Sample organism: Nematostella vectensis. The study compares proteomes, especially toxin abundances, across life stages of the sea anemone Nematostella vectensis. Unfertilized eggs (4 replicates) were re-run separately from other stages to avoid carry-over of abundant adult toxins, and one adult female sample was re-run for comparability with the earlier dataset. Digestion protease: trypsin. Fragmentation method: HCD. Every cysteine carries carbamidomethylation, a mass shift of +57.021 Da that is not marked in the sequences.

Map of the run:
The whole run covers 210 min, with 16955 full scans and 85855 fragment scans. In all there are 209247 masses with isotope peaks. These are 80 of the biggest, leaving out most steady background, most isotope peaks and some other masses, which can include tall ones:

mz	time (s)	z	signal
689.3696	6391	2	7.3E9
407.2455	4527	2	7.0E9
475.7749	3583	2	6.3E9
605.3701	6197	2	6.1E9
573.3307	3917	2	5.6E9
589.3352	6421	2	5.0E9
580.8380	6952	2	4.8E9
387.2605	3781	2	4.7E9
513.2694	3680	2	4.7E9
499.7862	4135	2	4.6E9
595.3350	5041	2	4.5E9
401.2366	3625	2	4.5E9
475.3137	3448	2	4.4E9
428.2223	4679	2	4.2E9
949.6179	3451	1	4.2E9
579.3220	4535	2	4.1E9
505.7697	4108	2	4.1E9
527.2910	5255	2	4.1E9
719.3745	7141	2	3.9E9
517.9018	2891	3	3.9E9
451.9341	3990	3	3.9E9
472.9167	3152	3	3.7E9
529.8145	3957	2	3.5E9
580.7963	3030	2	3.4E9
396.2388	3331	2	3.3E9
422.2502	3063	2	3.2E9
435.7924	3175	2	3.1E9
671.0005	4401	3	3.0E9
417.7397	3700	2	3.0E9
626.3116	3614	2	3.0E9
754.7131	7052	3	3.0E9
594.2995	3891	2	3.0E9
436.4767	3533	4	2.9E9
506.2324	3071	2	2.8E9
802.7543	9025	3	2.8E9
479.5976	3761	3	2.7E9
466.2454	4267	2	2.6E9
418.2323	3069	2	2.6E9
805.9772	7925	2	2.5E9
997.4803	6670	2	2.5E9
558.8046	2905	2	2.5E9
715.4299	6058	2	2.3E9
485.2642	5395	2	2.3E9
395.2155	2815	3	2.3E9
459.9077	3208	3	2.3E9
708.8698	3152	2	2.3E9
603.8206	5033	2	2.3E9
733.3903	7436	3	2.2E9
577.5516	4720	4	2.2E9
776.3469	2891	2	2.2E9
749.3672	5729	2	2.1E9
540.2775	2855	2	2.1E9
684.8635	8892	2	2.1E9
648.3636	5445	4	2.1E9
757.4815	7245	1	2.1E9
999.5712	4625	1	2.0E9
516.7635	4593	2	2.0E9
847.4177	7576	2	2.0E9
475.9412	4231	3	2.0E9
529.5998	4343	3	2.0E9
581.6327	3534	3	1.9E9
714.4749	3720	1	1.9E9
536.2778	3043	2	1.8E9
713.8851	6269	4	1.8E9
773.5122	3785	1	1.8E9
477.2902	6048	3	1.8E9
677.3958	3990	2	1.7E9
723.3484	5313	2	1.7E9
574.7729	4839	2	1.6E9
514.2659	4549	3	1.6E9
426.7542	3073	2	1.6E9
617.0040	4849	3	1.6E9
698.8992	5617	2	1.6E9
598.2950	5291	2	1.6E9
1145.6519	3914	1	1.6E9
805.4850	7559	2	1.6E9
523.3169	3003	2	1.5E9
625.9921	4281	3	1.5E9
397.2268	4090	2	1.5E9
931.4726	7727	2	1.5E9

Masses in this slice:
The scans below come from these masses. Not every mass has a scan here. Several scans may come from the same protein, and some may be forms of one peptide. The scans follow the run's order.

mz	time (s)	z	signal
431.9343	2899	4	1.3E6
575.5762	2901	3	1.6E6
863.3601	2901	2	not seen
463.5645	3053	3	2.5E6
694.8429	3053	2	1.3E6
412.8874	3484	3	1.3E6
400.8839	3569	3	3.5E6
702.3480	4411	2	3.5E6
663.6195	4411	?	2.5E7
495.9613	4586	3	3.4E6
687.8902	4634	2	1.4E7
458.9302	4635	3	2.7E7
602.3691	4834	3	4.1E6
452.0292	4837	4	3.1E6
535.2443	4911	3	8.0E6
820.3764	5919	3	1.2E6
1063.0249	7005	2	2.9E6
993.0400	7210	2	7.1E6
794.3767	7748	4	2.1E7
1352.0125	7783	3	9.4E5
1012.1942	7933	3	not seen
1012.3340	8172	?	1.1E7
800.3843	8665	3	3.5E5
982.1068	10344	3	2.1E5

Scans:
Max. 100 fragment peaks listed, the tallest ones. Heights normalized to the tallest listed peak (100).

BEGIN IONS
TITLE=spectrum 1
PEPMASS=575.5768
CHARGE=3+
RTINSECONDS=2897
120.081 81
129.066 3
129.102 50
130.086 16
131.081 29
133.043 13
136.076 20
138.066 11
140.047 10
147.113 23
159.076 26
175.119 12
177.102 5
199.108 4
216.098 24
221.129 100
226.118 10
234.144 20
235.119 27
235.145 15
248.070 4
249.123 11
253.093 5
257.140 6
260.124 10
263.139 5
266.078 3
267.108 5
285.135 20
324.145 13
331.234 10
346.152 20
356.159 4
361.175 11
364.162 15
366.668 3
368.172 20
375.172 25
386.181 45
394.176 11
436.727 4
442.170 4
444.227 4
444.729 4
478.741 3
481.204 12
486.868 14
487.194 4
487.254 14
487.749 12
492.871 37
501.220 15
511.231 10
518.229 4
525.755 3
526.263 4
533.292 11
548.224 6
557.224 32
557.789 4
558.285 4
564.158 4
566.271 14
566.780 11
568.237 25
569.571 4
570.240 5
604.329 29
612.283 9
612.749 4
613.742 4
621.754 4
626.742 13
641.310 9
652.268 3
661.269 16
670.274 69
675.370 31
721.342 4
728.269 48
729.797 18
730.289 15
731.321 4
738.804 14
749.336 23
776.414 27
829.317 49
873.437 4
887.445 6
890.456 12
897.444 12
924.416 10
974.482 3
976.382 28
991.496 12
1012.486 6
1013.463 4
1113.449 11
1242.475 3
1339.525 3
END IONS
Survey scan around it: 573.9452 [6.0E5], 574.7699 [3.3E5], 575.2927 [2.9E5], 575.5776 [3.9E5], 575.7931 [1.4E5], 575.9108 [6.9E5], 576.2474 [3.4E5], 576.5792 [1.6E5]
First choice: TFHPEHFTCSSCSK [0.99]
Source protein: LIM domain-binding protein 3 (ldb3, I2G9D3)
Identified fragments: 120.081 [immonium F] | 129.102 [y1-H2O+] | 130.086 [y1-NH3+] | 133.043 [immonium C(cam)] | 147.113 [y1+] | 221.129 [a2+] | 234.144 [y2+] | 235.119 [internal HP] | 248.070 [internal CS] | 249.123 [b2+] | 257.140 [internal FH-CO] | 267.108 [internal EH] | 285.135 [internal FH] | 346.152 [internal HPE-H2O] | 364.162 [internal HPE] | 368.172 [b3-H2O+] | 375.172 [b6++] | 386.181 [b3+] | 394.176 [y3+] | 481.204 [y4+] | 492.871 [y12+++] | 501.220 [internal HPEH] | 511.231 [internal FHPE] | 548.224 [y9-H2O++] | 557.224 [y9++] | 568.237 [y5+] | 569.571 [p-H2O+++] | 570.240 [b9-H2O++] | 612.283 [b5+] | 612.749 [y10-H2O++] | 621.754 [y10++] | 661.269 [y11-H2O++] | 670.274 [y11++] | 721.342 [a6+] | 728.269 [y6+] | 729.797 [y12-H2O++] | 730.289 [y12-NH3++] | 731.321 [b6-H2O+] | 738.804 [y12++] | 749.336 [b6+] | 829.317 [y7+] | 976.382 [y8+] | 1113.449 [y9+] | 1242.475 [y10+] | 1339.525 [y11+]

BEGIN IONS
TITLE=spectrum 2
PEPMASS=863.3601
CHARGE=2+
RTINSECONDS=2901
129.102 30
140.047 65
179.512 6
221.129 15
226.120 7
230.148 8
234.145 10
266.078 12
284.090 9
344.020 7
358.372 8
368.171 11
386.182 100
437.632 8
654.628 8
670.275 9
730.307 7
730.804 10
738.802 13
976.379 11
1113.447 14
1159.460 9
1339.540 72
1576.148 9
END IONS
First choice: TFHPEHFTCSSCSK picked at isotope +1 [0.90]
Source protein: LIM domain-binding protein 3 (ldb3, I2G9D3)
Identified fragments: 129.102 [y1-H2O+] | 221.129 [a2+] | 234.145 [y2+] | 368.171 [b3-H2O+] | 386.182 [b3+] | 670.275 [y11++] | 738.802 [y12++] | 976.379 [y8+] | 1113.447 [y9+] | 1339.540 [y11+]

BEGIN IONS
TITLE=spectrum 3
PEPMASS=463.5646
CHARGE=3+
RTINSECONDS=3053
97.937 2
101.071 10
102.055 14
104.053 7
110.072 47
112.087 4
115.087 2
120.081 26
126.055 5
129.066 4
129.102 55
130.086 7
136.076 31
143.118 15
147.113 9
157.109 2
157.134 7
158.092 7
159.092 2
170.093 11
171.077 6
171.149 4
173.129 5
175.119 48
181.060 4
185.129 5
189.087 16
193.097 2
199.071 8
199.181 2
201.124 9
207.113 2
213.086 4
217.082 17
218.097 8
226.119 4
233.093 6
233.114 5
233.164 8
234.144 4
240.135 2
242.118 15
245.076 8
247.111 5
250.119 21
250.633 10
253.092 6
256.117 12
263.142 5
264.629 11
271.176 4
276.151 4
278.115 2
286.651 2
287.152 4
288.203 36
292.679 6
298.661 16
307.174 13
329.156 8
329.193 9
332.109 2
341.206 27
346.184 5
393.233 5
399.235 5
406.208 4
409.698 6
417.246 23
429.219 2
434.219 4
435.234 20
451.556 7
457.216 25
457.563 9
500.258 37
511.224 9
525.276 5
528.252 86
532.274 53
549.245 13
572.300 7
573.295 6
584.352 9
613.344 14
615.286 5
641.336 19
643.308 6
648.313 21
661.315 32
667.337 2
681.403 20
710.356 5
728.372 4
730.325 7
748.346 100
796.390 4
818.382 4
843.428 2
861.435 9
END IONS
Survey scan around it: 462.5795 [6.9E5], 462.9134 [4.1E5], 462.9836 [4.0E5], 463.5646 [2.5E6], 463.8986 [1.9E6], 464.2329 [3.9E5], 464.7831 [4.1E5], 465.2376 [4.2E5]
First choice: GRDQALSEDELR [0.99]
Source protein: Arginine--tRNA ligase, cytoplasmic (NEMVEDRAFT_v1g229489, A7S644)
Identified fragments: 101.071 [immonium Q] | 102.055 [immonium E] | 112.087 [immonium R-NH3] | 157.109 [y1-H2O+] | 157.134 [internal AL-CO] | 158.092 [y1-NH3+] | 173.129 [internal LS-CO] | 175.119 [y1+] | 185.129 [internal AL] | 189.087 [internal SE-CO] | 199.071 [internal SE-H2O] | 201.124 [internal LS] | 217.082 [internal SE] | 245.076 [internal ED] | 256.117 [b5-NH3++] | 264.629 [b5++] | 271.176 [y2-NH3+] | 288.203 [y2+] | 329.156 [b3+] | 332.109 [internal SED] | 399.235 [y3-H2O+] | 417.246 [y3+] | 429.219 [a4+] | 457.216 [b4+] | 457.563 [p-H2O+++] | 500.258 [a5+] | 511.224 [b5-NH3+] | 528.252 [b5+] | 532.274 [y4+] | 613.344 [a6+] | 641.336 [b6+] | 643.308 [y5-H2O+] | 661.315 [y5+] | 710.356 [b7-H2O+] | 728.372 [b7+] | 748.346 [y6+] | 843.428 [y7-H2O+] | 861.435 [y7+]

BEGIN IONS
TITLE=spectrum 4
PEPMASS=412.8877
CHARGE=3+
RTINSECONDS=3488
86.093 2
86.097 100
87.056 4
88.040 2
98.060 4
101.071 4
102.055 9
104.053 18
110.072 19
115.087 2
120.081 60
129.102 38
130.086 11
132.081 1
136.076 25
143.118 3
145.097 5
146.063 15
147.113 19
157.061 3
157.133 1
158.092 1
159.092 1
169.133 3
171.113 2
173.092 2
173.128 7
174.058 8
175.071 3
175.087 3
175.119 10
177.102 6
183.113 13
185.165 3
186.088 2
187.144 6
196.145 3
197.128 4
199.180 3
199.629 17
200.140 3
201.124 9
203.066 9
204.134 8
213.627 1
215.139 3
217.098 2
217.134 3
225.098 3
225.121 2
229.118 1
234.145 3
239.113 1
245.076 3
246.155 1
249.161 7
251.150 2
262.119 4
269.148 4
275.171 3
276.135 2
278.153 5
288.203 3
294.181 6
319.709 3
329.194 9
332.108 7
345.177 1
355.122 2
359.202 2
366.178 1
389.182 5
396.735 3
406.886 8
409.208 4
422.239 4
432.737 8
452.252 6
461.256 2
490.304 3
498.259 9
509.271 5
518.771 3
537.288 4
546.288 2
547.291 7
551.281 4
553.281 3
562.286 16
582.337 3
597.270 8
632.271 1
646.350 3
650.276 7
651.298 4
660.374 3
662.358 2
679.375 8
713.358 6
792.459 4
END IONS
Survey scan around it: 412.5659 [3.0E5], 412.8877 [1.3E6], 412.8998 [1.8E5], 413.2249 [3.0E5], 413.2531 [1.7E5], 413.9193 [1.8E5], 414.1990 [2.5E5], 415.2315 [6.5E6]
First choice: ISDEIKEFAGK [0.99]
Source protein: Syntaxin binding protein 1 (NEMVEDRAFT_v1g98056, A7RYS1)
Identified fragments: 86.097 [immonium L/I] | 88.040 [immonium D] | 102.055 [immonium E] | 120.081 [immonium F] | 129.102 [y1-H2O+] | 130.086 [y1-NH3+] | 147.113 [y1+] | 173.128 [a2+] | 175.071 [internal SD-CO] | 183.113 [b2-H2O+] | 201.124 [b2+] | 203.066 [internal SD] | 204.134 [y2+] | 245.076 [internal DE] | 275.171 [y3+] | 276.135 [internal FAG] | 332.108 [internal SDE] | 396.735 [y7++] | 406.886 [p-H2O+++] | 422.239 [y4+] | 452.252 [y8-H2O++] | 461.256 [y8++] | 518.771 [y9++] | 551.281 [y5+] | 553.281 [y10-H2O++] | 562.286 [y10++] | 662.358 [y6-NH3+] | 679.375 [y6+] | 792.459 [y7+]

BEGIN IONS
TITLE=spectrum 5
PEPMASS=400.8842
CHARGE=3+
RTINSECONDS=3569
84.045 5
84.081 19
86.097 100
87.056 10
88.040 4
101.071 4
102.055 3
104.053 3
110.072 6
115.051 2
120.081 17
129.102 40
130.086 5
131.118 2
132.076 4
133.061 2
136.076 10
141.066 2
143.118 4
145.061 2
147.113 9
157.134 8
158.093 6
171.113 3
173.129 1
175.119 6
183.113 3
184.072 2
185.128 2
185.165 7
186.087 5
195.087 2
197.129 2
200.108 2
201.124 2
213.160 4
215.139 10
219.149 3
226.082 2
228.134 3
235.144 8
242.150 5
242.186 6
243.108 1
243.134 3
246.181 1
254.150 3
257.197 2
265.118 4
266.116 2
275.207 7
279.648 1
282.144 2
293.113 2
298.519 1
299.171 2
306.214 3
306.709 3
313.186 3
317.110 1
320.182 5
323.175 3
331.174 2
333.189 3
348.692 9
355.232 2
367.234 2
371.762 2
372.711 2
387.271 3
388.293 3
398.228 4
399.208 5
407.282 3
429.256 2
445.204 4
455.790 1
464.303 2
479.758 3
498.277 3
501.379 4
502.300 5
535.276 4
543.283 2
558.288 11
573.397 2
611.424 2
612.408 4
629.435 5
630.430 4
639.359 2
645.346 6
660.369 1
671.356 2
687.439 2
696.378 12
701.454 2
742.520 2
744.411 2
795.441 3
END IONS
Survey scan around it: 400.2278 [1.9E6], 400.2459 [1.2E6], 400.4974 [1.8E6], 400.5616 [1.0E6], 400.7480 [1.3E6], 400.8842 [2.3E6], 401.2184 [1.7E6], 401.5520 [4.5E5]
First choice: LEYVGHDVLR [0.99]
Source protein: Arginine--tRNA ligase, cytoplasmic (NEMVEDRAFT_v1g229489, A7S644)
Identified fragments: 84.045 [immonium E-H2O] | 86.097 [immonium L/I] | 88.040 [immonium D] | 102.055 [immonium E] | 110.072 [immonium H] | 136.076 [immonium Y] | 158.093 [y1-NH3+] | 175.119 [y1+] | 215.139 [a2+] | 243.134 [b2+] | 320.182 [y5++] | 348.692 [y6++] | 387.271 [y3+] | 398.228 [y7++] | 479.758 [y8++] | 502.300 [y4+] | 535.276 [y9-H2O++] | 639.359 [y5+] | 696.378 [y6+] | 795.441 [y7+]

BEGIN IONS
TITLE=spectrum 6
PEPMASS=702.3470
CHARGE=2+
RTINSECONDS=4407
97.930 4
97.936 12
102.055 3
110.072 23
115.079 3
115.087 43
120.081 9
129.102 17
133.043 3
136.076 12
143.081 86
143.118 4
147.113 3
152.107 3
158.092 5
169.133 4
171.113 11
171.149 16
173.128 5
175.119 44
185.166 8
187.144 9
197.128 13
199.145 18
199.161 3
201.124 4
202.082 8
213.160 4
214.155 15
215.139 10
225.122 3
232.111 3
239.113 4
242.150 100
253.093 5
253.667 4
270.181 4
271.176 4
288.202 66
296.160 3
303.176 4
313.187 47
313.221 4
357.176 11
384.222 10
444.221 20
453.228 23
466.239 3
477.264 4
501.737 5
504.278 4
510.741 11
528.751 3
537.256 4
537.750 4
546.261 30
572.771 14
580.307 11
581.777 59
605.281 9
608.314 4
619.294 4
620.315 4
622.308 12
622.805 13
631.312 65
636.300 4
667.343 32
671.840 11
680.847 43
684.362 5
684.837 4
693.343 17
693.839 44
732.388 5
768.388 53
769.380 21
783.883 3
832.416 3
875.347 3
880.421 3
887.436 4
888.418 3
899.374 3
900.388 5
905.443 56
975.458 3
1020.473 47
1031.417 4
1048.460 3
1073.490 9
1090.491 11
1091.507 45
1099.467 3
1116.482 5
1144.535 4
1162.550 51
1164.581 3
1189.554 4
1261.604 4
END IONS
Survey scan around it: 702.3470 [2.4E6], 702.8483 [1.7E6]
First choice: (carb)-VVAADHTSYELR [0.90]
Source protein: Large ribosomal subunit protein eL22 (NEMVEDRAFT_v1g124889, A7SNH4)
Identified fragments: 102.055 [immonium E] | 110.072 [immonium H] | 115.087 [a1+] | 136.076 [immonium Y] | 143.081 [b1+] | 143.118 [internal VA-CO] | 158.092 [y1-NH3+] | 171.113 [internal VA] | 175.119 [y1+] | 214.155 [a2+] | 239.113 [internal HT] | 242.150 [b2+] | 253.093 [internal DH] | 271.176 [y2-NH3+] | 288.202 [y2+] | 313.187 [b3+] | 357.176 [internal VAAD] | 384.222 [b4+] | 444.221 [y7-H2O++] | 453.228 [y7++] | 501.737 [y8-H2O++] | 510.741 [y8++] | 537.256 [y9-H2O++] | 537.750 [y9-NH3++] | 546.261 [y9++] | 572.771 [y10-H2O++] | 580.307 [y4+] | 581.777 [y10++] | 622.308 [y11-H2O++] | 622.805 [y11-H2O++ isotope] | 631.312 [y11++] | 667.343 [y5+] | 693.343 [p-H2O++] | 693.839 [p-NH3++] | 768.388 [y6+] | 887.436 [y7-H2O+] | 888.418 [y7-NH3+] | 905.443 [y7+] | 1020.473 [y8+] | 1073.490 [y9-H2O+] | 1091.507 [y9+] | 1144.535 [y10-H2O+] | 1162.550 [y10+] | 1261.604 [y11+]

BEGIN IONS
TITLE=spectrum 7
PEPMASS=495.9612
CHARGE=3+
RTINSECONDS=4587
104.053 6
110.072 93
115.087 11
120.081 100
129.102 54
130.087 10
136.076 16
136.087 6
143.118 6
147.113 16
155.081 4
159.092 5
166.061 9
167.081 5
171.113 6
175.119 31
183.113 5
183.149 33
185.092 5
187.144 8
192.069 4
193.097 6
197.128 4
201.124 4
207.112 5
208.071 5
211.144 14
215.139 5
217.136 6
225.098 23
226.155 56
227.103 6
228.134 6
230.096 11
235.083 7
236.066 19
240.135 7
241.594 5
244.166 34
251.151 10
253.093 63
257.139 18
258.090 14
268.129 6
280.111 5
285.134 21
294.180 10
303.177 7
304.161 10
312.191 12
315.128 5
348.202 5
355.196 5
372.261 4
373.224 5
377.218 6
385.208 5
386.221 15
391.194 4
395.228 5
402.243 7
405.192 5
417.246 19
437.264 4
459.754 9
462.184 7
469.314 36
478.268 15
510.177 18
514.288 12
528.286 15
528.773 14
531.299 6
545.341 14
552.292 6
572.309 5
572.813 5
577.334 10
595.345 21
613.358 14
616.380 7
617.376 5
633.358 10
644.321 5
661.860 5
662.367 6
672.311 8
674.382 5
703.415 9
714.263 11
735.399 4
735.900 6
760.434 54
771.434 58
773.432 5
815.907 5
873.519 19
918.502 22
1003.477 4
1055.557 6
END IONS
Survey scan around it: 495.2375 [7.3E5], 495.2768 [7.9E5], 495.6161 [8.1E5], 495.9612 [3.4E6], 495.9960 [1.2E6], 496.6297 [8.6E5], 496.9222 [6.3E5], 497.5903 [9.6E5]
First choice: PLTTTVIGSFPKPK [0.99]
Source protein: Cobalamin-independent methionine synthase MetE C-terminal/archaeal domain-containing protein (NEMVEDRAFT_v1g238554, A7RIK3)
Identified fragments: 120.081 [immonium F] | 129.102 [y1-H2O+] | 130.087 [y1-NH3+] | 147.113 [y1+] | 183.149 [a2+] | 211.144 [b2+] | 226.155 [y2-H2O+] | 244.166 [y2+] | 294.180 [b3-H2O+] | 312.191 [b3+] | 372.261 [y3+] | 373.224 [internal FPK] | 395.228 [b4-H2O+] | 437.264 [y8++] | 469.314 [y4+] | 514.288 [b5+] | 595.345 [b6-H2O+] | 613.358 [b6+] | 616.380 [y5+] | 703.415 [y6+] | 760.434 [y7+] | 873.519 [y8+]

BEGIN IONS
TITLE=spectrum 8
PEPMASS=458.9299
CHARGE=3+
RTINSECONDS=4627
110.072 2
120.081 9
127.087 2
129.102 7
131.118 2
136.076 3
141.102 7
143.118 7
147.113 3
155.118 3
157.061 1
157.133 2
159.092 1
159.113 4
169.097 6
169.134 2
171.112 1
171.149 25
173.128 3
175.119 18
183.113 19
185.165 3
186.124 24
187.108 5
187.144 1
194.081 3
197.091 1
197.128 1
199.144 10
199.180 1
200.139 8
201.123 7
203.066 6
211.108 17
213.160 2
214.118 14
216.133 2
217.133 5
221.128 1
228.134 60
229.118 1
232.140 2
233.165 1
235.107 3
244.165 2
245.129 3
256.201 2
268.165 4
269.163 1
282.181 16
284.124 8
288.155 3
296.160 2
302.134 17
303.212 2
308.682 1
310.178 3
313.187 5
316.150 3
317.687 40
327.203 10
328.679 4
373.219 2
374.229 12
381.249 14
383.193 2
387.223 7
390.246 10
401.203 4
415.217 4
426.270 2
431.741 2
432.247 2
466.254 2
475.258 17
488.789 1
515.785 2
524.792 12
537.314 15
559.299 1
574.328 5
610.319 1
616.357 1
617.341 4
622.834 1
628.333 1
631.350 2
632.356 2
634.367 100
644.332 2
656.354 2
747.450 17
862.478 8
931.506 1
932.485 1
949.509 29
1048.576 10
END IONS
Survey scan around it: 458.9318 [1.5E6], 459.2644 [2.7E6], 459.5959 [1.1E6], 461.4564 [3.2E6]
First choice: LNVVSDIPFSKR [0.99]
Source protein: Large ribosomal subunit protein eL22 (NEMVEDRAFT_v1g124889, A7SNH4)
Identified fragments: 120.081 [immonium F] | 159.113 [internal VS-CO] | 169.097 [internal VS-H2O] | 171.149 [internal VV-CO] | 175.119 [y1+] | 186.124 [internal NV-CO] | 187.108 [internal VS] | 199.144 [internal VV] | 200.139 [a2+] | 201.123 [internal DI-CO] | 203.066 [internal SD] | 211.108 [b2-NH3+] | 214.118 [internal NV] | 216.133 [internal SK] | 217.133 [internal PF-CO] | 228.134 [b2+] | 229.118 [internal DI] | 235.107 [internal FS] | 245.129 [internal PF] | 269.163 [y4++] | 284.124 [internal VSD-H2O] | 302.134 [internal VSD] | 303.212 [y2+] | 308.682 [y5-H2O++] | 310.178 [b3-NH3+] | 313.187 [internal NVV] | 316.150 [internal SDI] | 317.687 [y5++] | 327.203 [b3+] | 373.219 [y3-NH3+] | 374.229 [y6++] | 390.246 [y3+] | 401.203 [internal VVSD] | 415.217 [internal VSDI] | 426.270 [b4+] | 431.741 [y7++] | 432.247 [y7++ isotope] | 466.254 [y8-H2O++] | 475.258 [y8++] | 515.785 [y9-H2O++] | 524.792 [y9++] | 537.314 [y4+] | 574.328 [y10++] | 610.319 [b6-H2O+] | 616.357 [y5-H2O+] | 617.341 [y5-NH3+] | 622.834 [y11-NH3++] | 628.333 [b6+] | 631.350 [y11++] | 634.367 [y5+] | 747.450 [y6+] | 862.478 [y7+] | 931.506 [y8-H2O+] | 932.485 [y8-NH3+] | 949.509 [y8+] | 1048.576 [y9+]

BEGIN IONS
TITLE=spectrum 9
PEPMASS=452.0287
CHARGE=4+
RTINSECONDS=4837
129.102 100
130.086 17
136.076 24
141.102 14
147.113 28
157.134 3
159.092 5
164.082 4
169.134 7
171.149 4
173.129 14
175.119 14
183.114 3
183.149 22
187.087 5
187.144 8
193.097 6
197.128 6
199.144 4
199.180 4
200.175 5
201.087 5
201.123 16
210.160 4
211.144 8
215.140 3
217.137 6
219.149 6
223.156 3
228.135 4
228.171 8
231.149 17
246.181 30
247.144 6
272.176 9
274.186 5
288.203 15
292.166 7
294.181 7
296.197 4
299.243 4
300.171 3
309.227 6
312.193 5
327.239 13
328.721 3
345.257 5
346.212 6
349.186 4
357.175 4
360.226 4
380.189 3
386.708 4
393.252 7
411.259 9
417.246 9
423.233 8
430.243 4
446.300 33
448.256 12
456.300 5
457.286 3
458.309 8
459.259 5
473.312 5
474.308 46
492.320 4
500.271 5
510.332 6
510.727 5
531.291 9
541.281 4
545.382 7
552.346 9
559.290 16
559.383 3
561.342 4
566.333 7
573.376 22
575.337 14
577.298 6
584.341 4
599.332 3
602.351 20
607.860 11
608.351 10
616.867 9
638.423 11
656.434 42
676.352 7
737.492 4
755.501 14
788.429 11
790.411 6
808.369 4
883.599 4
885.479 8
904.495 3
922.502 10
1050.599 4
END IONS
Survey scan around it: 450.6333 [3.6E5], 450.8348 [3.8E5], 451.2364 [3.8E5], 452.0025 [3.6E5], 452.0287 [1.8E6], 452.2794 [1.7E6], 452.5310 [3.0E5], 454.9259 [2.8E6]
First choice: KVVFVEGYKVPLTVVK [0.99]
Source protein: Arginine--tRNA ligase, cytoplasmic (NEMVEDRAFT_v1g229489, A7S644)
Identified fragments: 129.102 [y1-H2O+] | 130.086 [y1-NH3+] | 136.076 [immonium Y] | 147.113 [y1+] | 169.134 [internal VP-CO] | 171.149 [internal VV-CO] | 173.129 [y3++] | 183.114 [internal TV-H2O] | 197.128 [internal VP] | 199.144 [internal VV] | 200.175 [a2+] | 201.123 [internal TV] | 210.160 [b2-H2O+] | 211.144 [b2-NH3+] | 215.140 [y4-NH3++] | 219.149 [internal VF-CO] | 228.171 [b2+] | 246.181 [y2+] | 247.144 [internal VF] | 292.166 [internal YK] | 294.181 [internal PLT-H2O] | 299.243 [a3+] | 309.227 [b3-H2O+] | 312.193 [internal PLT] | 327.239 [b3+] | 328.721 [y6++] | 346.212 [internal VVF] | 349.186 [internal GYK] | 411.259 [internal VPLT] | 446.300 [y4+] | 448.256 [internal GYKV] | 456.300 [b4-H2O+] | 457.286 [b4-NH3+] | 474.308 [b4+] | 510.332 [internal PLTVV] | 545.382 [a5+] | 552.346 [y10++] | 559.383 [y5+] | 566.333 [b10-H2O++] | 573.376 [b5+] | 575.337 [b10++] | 607.860 [y11-H2O++] | 608.351 [y11-NH3++] | 616.867 [y11++] | 638.423 [y6-H2O+] | 656.434 [y6+] | 737.492 [y7-H2O+] | 755.501 [y7+] | 883.599 [y8+] | 904.495 [b8-H2O+] | 922.502 [b8+] | 1050.599 [b9+]

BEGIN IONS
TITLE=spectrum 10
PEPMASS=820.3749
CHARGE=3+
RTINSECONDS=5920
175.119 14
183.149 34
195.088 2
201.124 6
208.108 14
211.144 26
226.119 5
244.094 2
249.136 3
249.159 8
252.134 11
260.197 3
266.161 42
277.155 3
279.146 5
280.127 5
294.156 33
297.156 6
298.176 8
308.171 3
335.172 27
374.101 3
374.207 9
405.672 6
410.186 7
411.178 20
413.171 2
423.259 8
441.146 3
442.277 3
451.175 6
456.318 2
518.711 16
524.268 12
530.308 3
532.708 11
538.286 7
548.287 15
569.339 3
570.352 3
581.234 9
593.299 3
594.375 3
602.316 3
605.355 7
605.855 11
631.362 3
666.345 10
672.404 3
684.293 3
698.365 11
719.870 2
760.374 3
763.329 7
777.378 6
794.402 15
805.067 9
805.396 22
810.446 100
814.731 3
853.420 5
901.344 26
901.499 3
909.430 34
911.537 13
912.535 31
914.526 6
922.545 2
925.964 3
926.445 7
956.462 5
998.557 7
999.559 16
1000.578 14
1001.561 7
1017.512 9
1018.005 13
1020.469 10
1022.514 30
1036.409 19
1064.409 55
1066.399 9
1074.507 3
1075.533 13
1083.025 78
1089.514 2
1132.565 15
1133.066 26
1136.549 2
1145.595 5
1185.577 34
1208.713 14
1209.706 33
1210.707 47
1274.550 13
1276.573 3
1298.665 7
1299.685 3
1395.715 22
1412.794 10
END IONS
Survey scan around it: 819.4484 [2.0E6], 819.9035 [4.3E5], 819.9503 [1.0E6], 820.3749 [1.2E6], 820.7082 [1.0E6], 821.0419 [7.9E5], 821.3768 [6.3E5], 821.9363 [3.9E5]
First choice: CIHICCGYPLYLDQQDYIK [0.99]
Source protein: Cobalamin-independent methionine synthase MetE C-terminal/archaeal domain-containing protein (NEMVEDRAFT_v1g238554, A7RIK3)
Identified fragments: 260.197 [y2+] | 374.207 [internal YPL] | 411.178 [b3+] | 423.259 [y3+] | 451.175 [b7++] | 524.268 [b4+] | 532.708 [b8++] | 538.286 [y4+] | 581.234 [b9++] | 593.299 [y9++] | 602.316 [internal PLYLD] | 666.345 [y5+] | 684.293 [b5+] | 698.365 [y11++] | 777.378 [y6-NH3+] | 794.402 [y6+] | 901.344 [b7+] | 909.430 [y7+] | 1022.514 [y8+] | 1036.409 [a8+] | 1064.409 [b8+] | 1185.577 [y9+] | 1274.550 [b10+] | 1298.665 [y10+] | 1395.715 [y11+]

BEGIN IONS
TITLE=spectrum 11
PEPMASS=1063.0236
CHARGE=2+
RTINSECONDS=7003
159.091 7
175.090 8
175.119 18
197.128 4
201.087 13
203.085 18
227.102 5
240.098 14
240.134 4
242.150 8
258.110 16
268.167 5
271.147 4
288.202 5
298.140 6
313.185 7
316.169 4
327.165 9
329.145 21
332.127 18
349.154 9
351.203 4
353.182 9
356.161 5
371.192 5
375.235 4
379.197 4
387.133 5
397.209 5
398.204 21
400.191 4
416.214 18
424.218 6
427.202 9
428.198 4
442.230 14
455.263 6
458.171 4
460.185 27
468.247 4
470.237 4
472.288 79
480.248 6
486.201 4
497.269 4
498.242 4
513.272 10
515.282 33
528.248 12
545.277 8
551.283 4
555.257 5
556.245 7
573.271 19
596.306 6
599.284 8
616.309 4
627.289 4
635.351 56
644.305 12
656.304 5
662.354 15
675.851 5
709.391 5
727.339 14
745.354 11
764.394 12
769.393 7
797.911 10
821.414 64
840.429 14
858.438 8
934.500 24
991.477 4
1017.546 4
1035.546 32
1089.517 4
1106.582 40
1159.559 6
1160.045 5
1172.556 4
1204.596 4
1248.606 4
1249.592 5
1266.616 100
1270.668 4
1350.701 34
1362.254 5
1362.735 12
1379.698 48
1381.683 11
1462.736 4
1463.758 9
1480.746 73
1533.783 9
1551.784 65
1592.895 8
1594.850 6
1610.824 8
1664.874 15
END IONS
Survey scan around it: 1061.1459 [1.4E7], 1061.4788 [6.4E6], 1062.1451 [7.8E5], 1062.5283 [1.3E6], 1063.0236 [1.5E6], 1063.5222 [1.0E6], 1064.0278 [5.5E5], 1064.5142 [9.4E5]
First choice: MAEQLATLCATLGEYPSIR picked at isotope +1 [0.99]
Source protein: Syntaxin binding protein 1 (NEMVEDRAFT_v1g98056, A7RYS1)
Identified fragments: 175.090 [a2+] | 175.119 [y1+] | 201.087 [internal AE] | 203.085 [b2+] | 240.098 [internal EQ-H2O] | 242.150 [internal QL] | 258.110 [internal EQ] | 288.202 [y2+] | 313.185 [internal QLA] | 329.145 [internal AEQ] | 332.127 [b3+] | 353.182 [internal EQL-H2O] | 371.192 [internal EQL] | 375.235 [y3+] | 442.230 [internal AEQL] | 455.263 [y4-NH3+] | 460.185 [b4+] | 472.288 [y4+] | 545.277 [y10-NH3++] | 555.257 [b5-H2O+] | 556.245 [b5-NH3+] | 573.271 [b5+] | 616.309 [a6+] | 635.351 [y5+] | 644.305 [b6+] | 727.339 [b7-H2O+] | 745.354 [b7+] | 764.394 [y6+] | 821.414 [y7+] | 840.429 [b8-H2O+] | 858.438 [b8+] | 934.500 [y8+] | 1035.546 [y9+] | 1106.582 [y10+] | 1248.606 [y11-H2O+] | 1249.592 [y11-NH3+] | 1266.616 [y11+] | 1379.698 [y12+] | 1462.736 [y13-H2O+] | 1480.746 [y13+] | 1533.783 [y14-H2O+] | 1551.784 [y14+] | 1664.874 [y15+]

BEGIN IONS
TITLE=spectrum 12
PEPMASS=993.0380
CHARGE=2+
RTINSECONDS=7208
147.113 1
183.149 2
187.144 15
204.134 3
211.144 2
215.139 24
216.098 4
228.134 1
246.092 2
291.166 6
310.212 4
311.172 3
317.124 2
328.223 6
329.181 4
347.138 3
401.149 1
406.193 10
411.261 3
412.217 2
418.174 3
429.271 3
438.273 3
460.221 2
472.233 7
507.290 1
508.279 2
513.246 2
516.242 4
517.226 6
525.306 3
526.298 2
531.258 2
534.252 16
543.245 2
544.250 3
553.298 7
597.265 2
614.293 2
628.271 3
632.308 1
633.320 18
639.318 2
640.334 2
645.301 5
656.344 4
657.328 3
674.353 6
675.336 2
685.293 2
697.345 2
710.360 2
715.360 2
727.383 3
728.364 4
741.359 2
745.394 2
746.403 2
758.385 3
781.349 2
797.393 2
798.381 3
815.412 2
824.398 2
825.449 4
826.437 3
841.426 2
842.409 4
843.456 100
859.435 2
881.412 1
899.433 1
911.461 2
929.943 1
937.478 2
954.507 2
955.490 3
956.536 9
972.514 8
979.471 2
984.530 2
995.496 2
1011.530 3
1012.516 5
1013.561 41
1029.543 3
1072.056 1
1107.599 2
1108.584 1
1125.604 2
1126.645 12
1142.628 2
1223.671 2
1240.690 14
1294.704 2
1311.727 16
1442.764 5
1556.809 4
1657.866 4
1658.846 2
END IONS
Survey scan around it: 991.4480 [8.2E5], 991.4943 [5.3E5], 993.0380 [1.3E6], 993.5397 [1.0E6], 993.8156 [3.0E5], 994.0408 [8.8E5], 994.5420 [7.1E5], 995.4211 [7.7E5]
First choice: TIITNMANLGIPIVQDSGK [0.99]
Source protein: Syntaxin binding protein 1 (NEMVEDRAFT_v1g98056, A7RYS1)
Identified fragments: 147.113 [y1+] | 183.149 [internal IP-CO] | 187.144 [a2+] | 204.134 [y2+] | 211.144 [internal IP] | 215.139 [b2+] | 216.098 [internal TN] | 228.134 [internal NL] | 246.092 [internal NM] | 291.166 [y3+] | 310.212 [b3-H2O+] | 311.172 [internal ITN-H2O] | 328.223 [b3+] | 329.181 [internal ITN] | 347.138 [internal TNM] | 406.193 [y4+] | 411.261 [b4-H2O+] | 418.174 [internal TNMA] | 429.271 [b4+] | 438.273 [internal PIVQ] | 460.221 [internal ITNM] | 507.290 [y10++] | 516.242 [y5-H2O+] | 517.226 [y5-NH3+] | 525.306 [b5-H2O+] | 534.252 [y5+] | 553.298 [internal PIVQD] | 633.320 [y6+] | 640.334 [internal PIVQDS] | 656.344 [b6-H2O+] | 657.328 [b6-NH3+] | 674.353 [b6+] | 727.383 [b7-H2O+] | 728.364 [b7-NH3+] | 745.394 [b7+] | 746.403 [y7+] | 825.449 [y8-H2O+] | 826.437 [y8-NH3+] | 841.426 [b8-H2O+] | 842.409 [b8-NH3+] | 843.456 [y8+] | 859.435 [b8+] | 954.507 [b9-H2O+] | 955.490 [b9-NH3+] | 956.536 [y9+] | 972.514 [b9+] | 984.530 [p-NH3++] | 1011.530 [b10-H2O+] | 1012.516 [b10-NH3+] | 1013.561 [y10+] | 1029.543 [b10+] | 1125.604 [b11-NH3+] | 1126.645 [y11+] | 1142.628 [b11+] | 1223.671 [y12-NH3+] | 1240.690 [y12+] | 1294.704 [y13-NH3+] | 1311.727 [y13+] | 1442.764 [y14+] | 1556.809 [y15+] | 1657.866 [y16+]

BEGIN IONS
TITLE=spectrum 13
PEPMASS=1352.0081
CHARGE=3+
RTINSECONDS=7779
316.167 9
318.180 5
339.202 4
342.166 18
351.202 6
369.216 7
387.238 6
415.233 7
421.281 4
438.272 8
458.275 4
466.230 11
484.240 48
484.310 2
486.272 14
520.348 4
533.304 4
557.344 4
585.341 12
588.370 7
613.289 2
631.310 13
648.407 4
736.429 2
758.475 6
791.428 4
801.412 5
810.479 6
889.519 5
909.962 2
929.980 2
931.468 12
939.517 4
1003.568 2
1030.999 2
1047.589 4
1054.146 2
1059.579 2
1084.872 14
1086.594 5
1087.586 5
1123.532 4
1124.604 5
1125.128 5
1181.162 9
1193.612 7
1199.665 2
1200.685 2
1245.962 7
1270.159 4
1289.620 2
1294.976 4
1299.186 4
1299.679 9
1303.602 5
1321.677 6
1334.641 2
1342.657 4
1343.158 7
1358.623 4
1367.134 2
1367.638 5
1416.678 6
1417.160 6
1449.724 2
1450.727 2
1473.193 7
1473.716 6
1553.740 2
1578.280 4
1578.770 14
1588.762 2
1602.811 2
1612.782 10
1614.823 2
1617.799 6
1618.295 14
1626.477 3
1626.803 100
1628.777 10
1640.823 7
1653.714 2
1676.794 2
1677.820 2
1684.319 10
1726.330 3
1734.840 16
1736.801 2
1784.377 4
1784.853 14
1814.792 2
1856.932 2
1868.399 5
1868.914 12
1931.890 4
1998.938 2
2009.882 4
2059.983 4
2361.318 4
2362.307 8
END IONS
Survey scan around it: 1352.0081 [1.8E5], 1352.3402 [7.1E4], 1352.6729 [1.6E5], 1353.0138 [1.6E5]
First choice: VAFPAVTDPPILVQSTQNDKFGDYQCNSAMGLSQILK picked at isotope +1 [0.99]
Source protein: Arginine--tRNA ligase, cytoplasmic (NEMVEDRAFT_v1g229489, A7S644)
Identified fragments: 316.167 [internal AFP] | 318.180 [b3+] | 369.216 [internal PAVT] | 387.238 [a4+] | 415.233 [b4+] | 421.281 [internal PPIL] | 458.275 [a5+] | 484.240 [internal PAVTD] | 484.310 [y4-NH3+] | 486.272 [b5+] | 520.348 [internal PPILV] | 557.344 [a6+] | 585.341 [b6+] | 588.370 [y5+] | 648.407 [internal PPILVQ] | 758.475 [y7+] | 801.412 [b8+] | 889.519 [y8+] | 1047.589 [y10+] | 1294.976 [y35+++] | 1321.677 [y12+] | 1358.623 [y24-NH3++] | 1367.134 [y24++] | 1367.638 [y24++ isotope] | 1416.678 [y25++] | 1449.724 [y13+] | 1450.727 [y13+ isotope] | 1473.193 [y26++] | 1578.280 [y28++] | 1578.770 [y28++ isotope] | 1612.782 [y14+] | 1617.799 [y29-H2O++] | 1618.295 [y29-NH3++] | 1626.803 [y29++] | 1676.794 [b31++] | 1684.319 [y30++] | 1726.330 [y31-NH3++] | 1734.840 [y31++] | 1784.377 [y32++] | 1784.853 [y16+] | 1868.399 [y34++] | 1868.914 [y34++ isotope] | 1931.890 [y17+] | 2059.983 [y18+]

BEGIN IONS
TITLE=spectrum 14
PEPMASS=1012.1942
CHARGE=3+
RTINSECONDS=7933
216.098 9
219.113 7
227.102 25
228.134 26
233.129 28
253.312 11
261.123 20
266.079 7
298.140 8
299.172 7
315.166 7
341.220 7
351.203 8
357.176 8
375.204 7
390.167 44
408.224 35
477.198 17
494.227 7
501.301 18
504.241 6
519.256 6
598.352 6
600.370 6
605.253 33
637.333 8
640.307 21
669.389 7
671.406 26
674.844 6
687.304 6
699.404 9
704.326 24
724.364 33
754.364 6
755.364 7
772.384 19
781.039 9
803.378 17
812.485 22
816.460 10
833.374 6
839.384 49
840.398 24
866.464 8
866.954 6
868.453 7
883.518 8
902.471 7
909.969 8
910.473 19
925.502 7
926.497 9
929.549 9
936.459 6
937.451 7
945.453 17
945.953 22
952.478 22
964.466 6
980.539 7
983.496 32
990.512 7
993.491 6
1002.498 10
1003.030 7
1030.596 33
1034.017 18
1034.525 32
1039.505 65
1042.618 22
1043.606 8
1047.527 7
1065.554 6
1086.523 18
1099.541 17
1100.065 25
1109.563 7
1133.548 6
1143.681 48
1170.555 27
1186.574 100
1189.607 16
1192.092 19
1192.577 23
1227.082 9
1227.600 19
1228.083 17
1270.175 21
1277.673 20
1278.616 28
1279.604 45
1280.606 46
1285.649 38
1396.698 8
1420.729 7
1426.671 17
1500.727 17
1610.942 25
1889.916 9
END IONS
First choice: TLKEINIAFLPYESQVFSLDSTQGFGK picked at isotope +2 [0.99]
Source protein: Syntaxin binding protein 1 (NEMVEDRAFT_v1g98056, A7RYS1)
Identified fragments: 299.172 [internal NIA] | 315.166 [internal SQV] | 341.220 [internal INI] | 351.203 [y3+] | 357.176 [internal EIN] | 375.204 [internal QVF] | 390.167 [internal PYE] | 408.224 [y4+] | 477.198 [internal PYES] | 519.256 [y5-NH3+] | 605.253 [internal PYESQ] | 637.333 [y6+] | 671.406 [a6+] | 699.404 [b6+] | 704.326 [internal PYESQV] | 724.364 [y7+] | 812.485 [b7+] | 839.384 [y8+] | 883.518 [b8+] | 945.453 [y17++] | 945.953 [y17++ isotope] | 952.478 [y9+] | 993.491 [y18-NH3++] | 1030.596 [b9+] | 1039.505 [y10+] | 1143.681 [b10+] | 1186.574 [y11+] | 1189.607 [b21-H2O++] | 1285.649 [y12+] | 1500.727 [y14+] | 1889.916 [y17+]

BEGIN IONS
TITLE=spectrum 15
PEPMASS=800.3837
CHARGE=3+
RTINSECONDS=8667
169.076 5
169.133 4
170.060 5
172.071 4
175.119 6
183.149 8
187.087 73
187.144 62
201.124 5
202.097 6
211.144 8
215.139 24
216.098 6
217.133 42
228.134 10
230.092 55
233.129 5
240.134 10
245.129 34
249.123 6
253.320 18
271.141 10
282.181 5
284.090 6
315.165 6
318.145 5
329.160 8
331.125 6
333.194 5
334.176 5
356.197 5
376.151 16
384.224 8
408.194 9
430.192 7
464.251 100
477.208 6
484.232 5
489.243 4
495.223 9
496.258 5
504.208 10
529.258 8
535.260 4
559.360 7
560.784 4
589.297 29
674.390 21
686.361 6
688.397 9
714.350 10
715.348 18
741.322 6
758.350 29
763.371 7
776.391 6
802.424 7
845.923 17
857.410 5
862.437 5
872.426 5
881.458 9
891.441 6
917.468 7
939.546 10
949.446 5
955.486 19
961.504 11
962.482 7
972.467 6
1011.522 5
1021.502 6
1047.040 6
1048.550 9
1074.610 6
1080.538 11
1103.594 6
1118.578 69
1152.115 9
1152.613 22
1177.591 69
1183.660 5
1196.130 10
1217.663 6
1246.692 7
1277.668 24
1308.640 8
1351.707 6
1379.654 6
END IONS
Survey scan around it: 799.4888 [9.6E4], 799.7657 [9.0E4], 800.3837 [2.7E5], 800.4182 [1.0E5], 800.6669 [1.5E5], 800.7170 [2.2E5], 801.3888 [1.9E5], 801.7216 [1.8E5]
First choice: not identified

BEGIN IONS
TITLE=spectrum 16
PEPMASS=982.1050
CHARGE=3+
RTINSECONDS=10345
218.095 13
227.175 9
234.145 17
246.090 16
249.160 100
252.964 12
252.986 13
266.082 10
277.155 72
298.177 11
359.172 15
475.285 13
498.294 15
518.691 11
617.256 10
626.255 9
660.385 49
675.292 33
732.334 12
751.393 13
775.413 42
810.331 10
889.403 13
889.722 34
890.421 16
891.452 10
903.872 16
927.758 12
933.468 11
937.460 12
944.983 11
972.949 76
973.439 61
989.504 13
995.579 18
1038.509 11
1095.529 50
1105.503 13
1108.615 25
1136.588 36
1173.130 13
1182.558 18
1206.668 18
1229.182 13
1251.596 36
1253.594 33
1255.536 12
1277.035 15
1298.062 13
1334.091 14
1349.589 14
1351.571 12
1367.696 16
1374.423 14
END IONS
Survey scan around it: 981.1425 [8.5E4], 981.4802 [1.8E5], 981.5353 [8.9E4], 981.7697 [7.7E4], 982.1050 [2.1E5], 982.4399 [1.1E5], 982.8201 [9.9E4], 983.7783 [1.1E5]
First choice: none found

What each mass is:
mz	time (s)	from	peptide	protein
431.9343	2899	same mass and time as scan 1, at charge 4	TFHPEHFTCSSCSK	ldb3
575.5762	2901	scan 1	TFHPEHFTCSSCSK	ldb3
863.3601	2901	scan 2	TFHPEHFTCSSCSK picked at isotope +1	ldb3
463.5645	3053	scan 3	GRDQALSEDELR	Arginine--tRNA ligase, cytoplasmic (A7S644)
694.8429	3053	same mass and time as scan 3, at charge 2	GRDQALSEDELR	Arginine--tRNA ligase, cytoplasmic (A7S644)
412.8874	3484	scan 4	ISDEIKEFAGK	Syntaxin binding protein 1 (A7RYS1)
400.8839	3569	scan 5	LEYVGHDVLR	Arginine--tRNA ligase, cytoplasmic (A7S644)
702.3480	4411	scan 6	(carb)-VVAADHTSYELR	Large ribosomal subunit protein eL22 (A7SNH4)
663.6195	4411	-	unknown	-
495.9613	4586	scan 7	PLTTTVIGSFPKPK	Cobalamin-independent methionine synthase MetE C-terminal/archaeal domain-containing protein (A7RIK3)
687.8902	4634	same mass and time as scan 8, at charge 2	LNVVSDIPFSKR	Large ribosomal subunit protein eL22 (A7SNH4)
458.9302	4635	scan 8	LNVVSDIPFSKR	Large ribosomal subunit protein eL22 (A7SNH4)
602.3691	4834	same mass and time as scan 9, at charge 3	KVVFVEGYKVPLTVVK	Arginine--tRNA ligase, cytoplasmic (A7S644)
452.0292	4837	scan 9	KVVFVEGYKVPLTVVK	Arginine--tRNA ligase, cytoplasmic (A7S644)
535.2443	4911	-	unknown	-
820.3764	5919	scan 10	CIHICCGYPLYLDQQDYIK	Cobalamin-independent methionine synthase MetE C-terminal/archaeal domain-containing protein (A7RIK3)
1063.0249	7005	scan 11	MAEQLATLCATLGEYPSIR picked at isotope +1	Syntaxin binding protein 1 (A7RYS1)
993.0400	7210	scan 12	TIITNMANLGIPIVQDSGK	Syntaxin binding protein 1 (A7RYS1)
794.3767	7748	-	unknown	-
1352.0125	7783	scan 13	VAFPAVTDPPILVQSTQNDKFGDYQCNSAMGLSQILK picked at isotope +1	Arginine--tRNA ligase, cytoplasmic (A7S644)
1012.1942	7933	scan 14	TLKEINIAFLPYESQVFSLDSTQGFGK picked at isotope +2	Syntaxin binding protein 1 (A7RYS1)
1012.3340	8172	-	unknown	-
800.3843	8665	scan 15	unknown	-
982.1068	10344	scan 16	unknown	-

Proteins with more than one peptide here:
- Scans 3, 5, 9 and 13: 4 peptides of Arginine--tRNA ligase, cytoplasmic (NEMVEDRAFT_v1g229489, A7S644). These scans cover residues 18-54, 153-162, 290-305 and 409-420 of its 588 residues.
- Scans 4, 11, 12 and 14: 4 peptides of Syntaxin binding protein 1 (NEMVEDRAFT_v1g98056, A7RYS1). These scans cover residues 96-122, 140-158, 277-287 and 412-430 of its 545 residues.
- Scans 6 and 8: 2 peptides of Large ribosomal subunit protein eL22 (NEMVEDRAFT_v1g124889, A7SNH4). These scans cover residues 57-68 and 89-100 of its 117 residues.
- Scans 7 and 10: 2 peptides of Cobalamin-independent methionine synthase MetE C-terminal/archaeal domain-containing protein (NEMVEDRAFT_v1g238554, A7RIK3). These scans cover residues 2-15 and 220-238 of its 345 residues.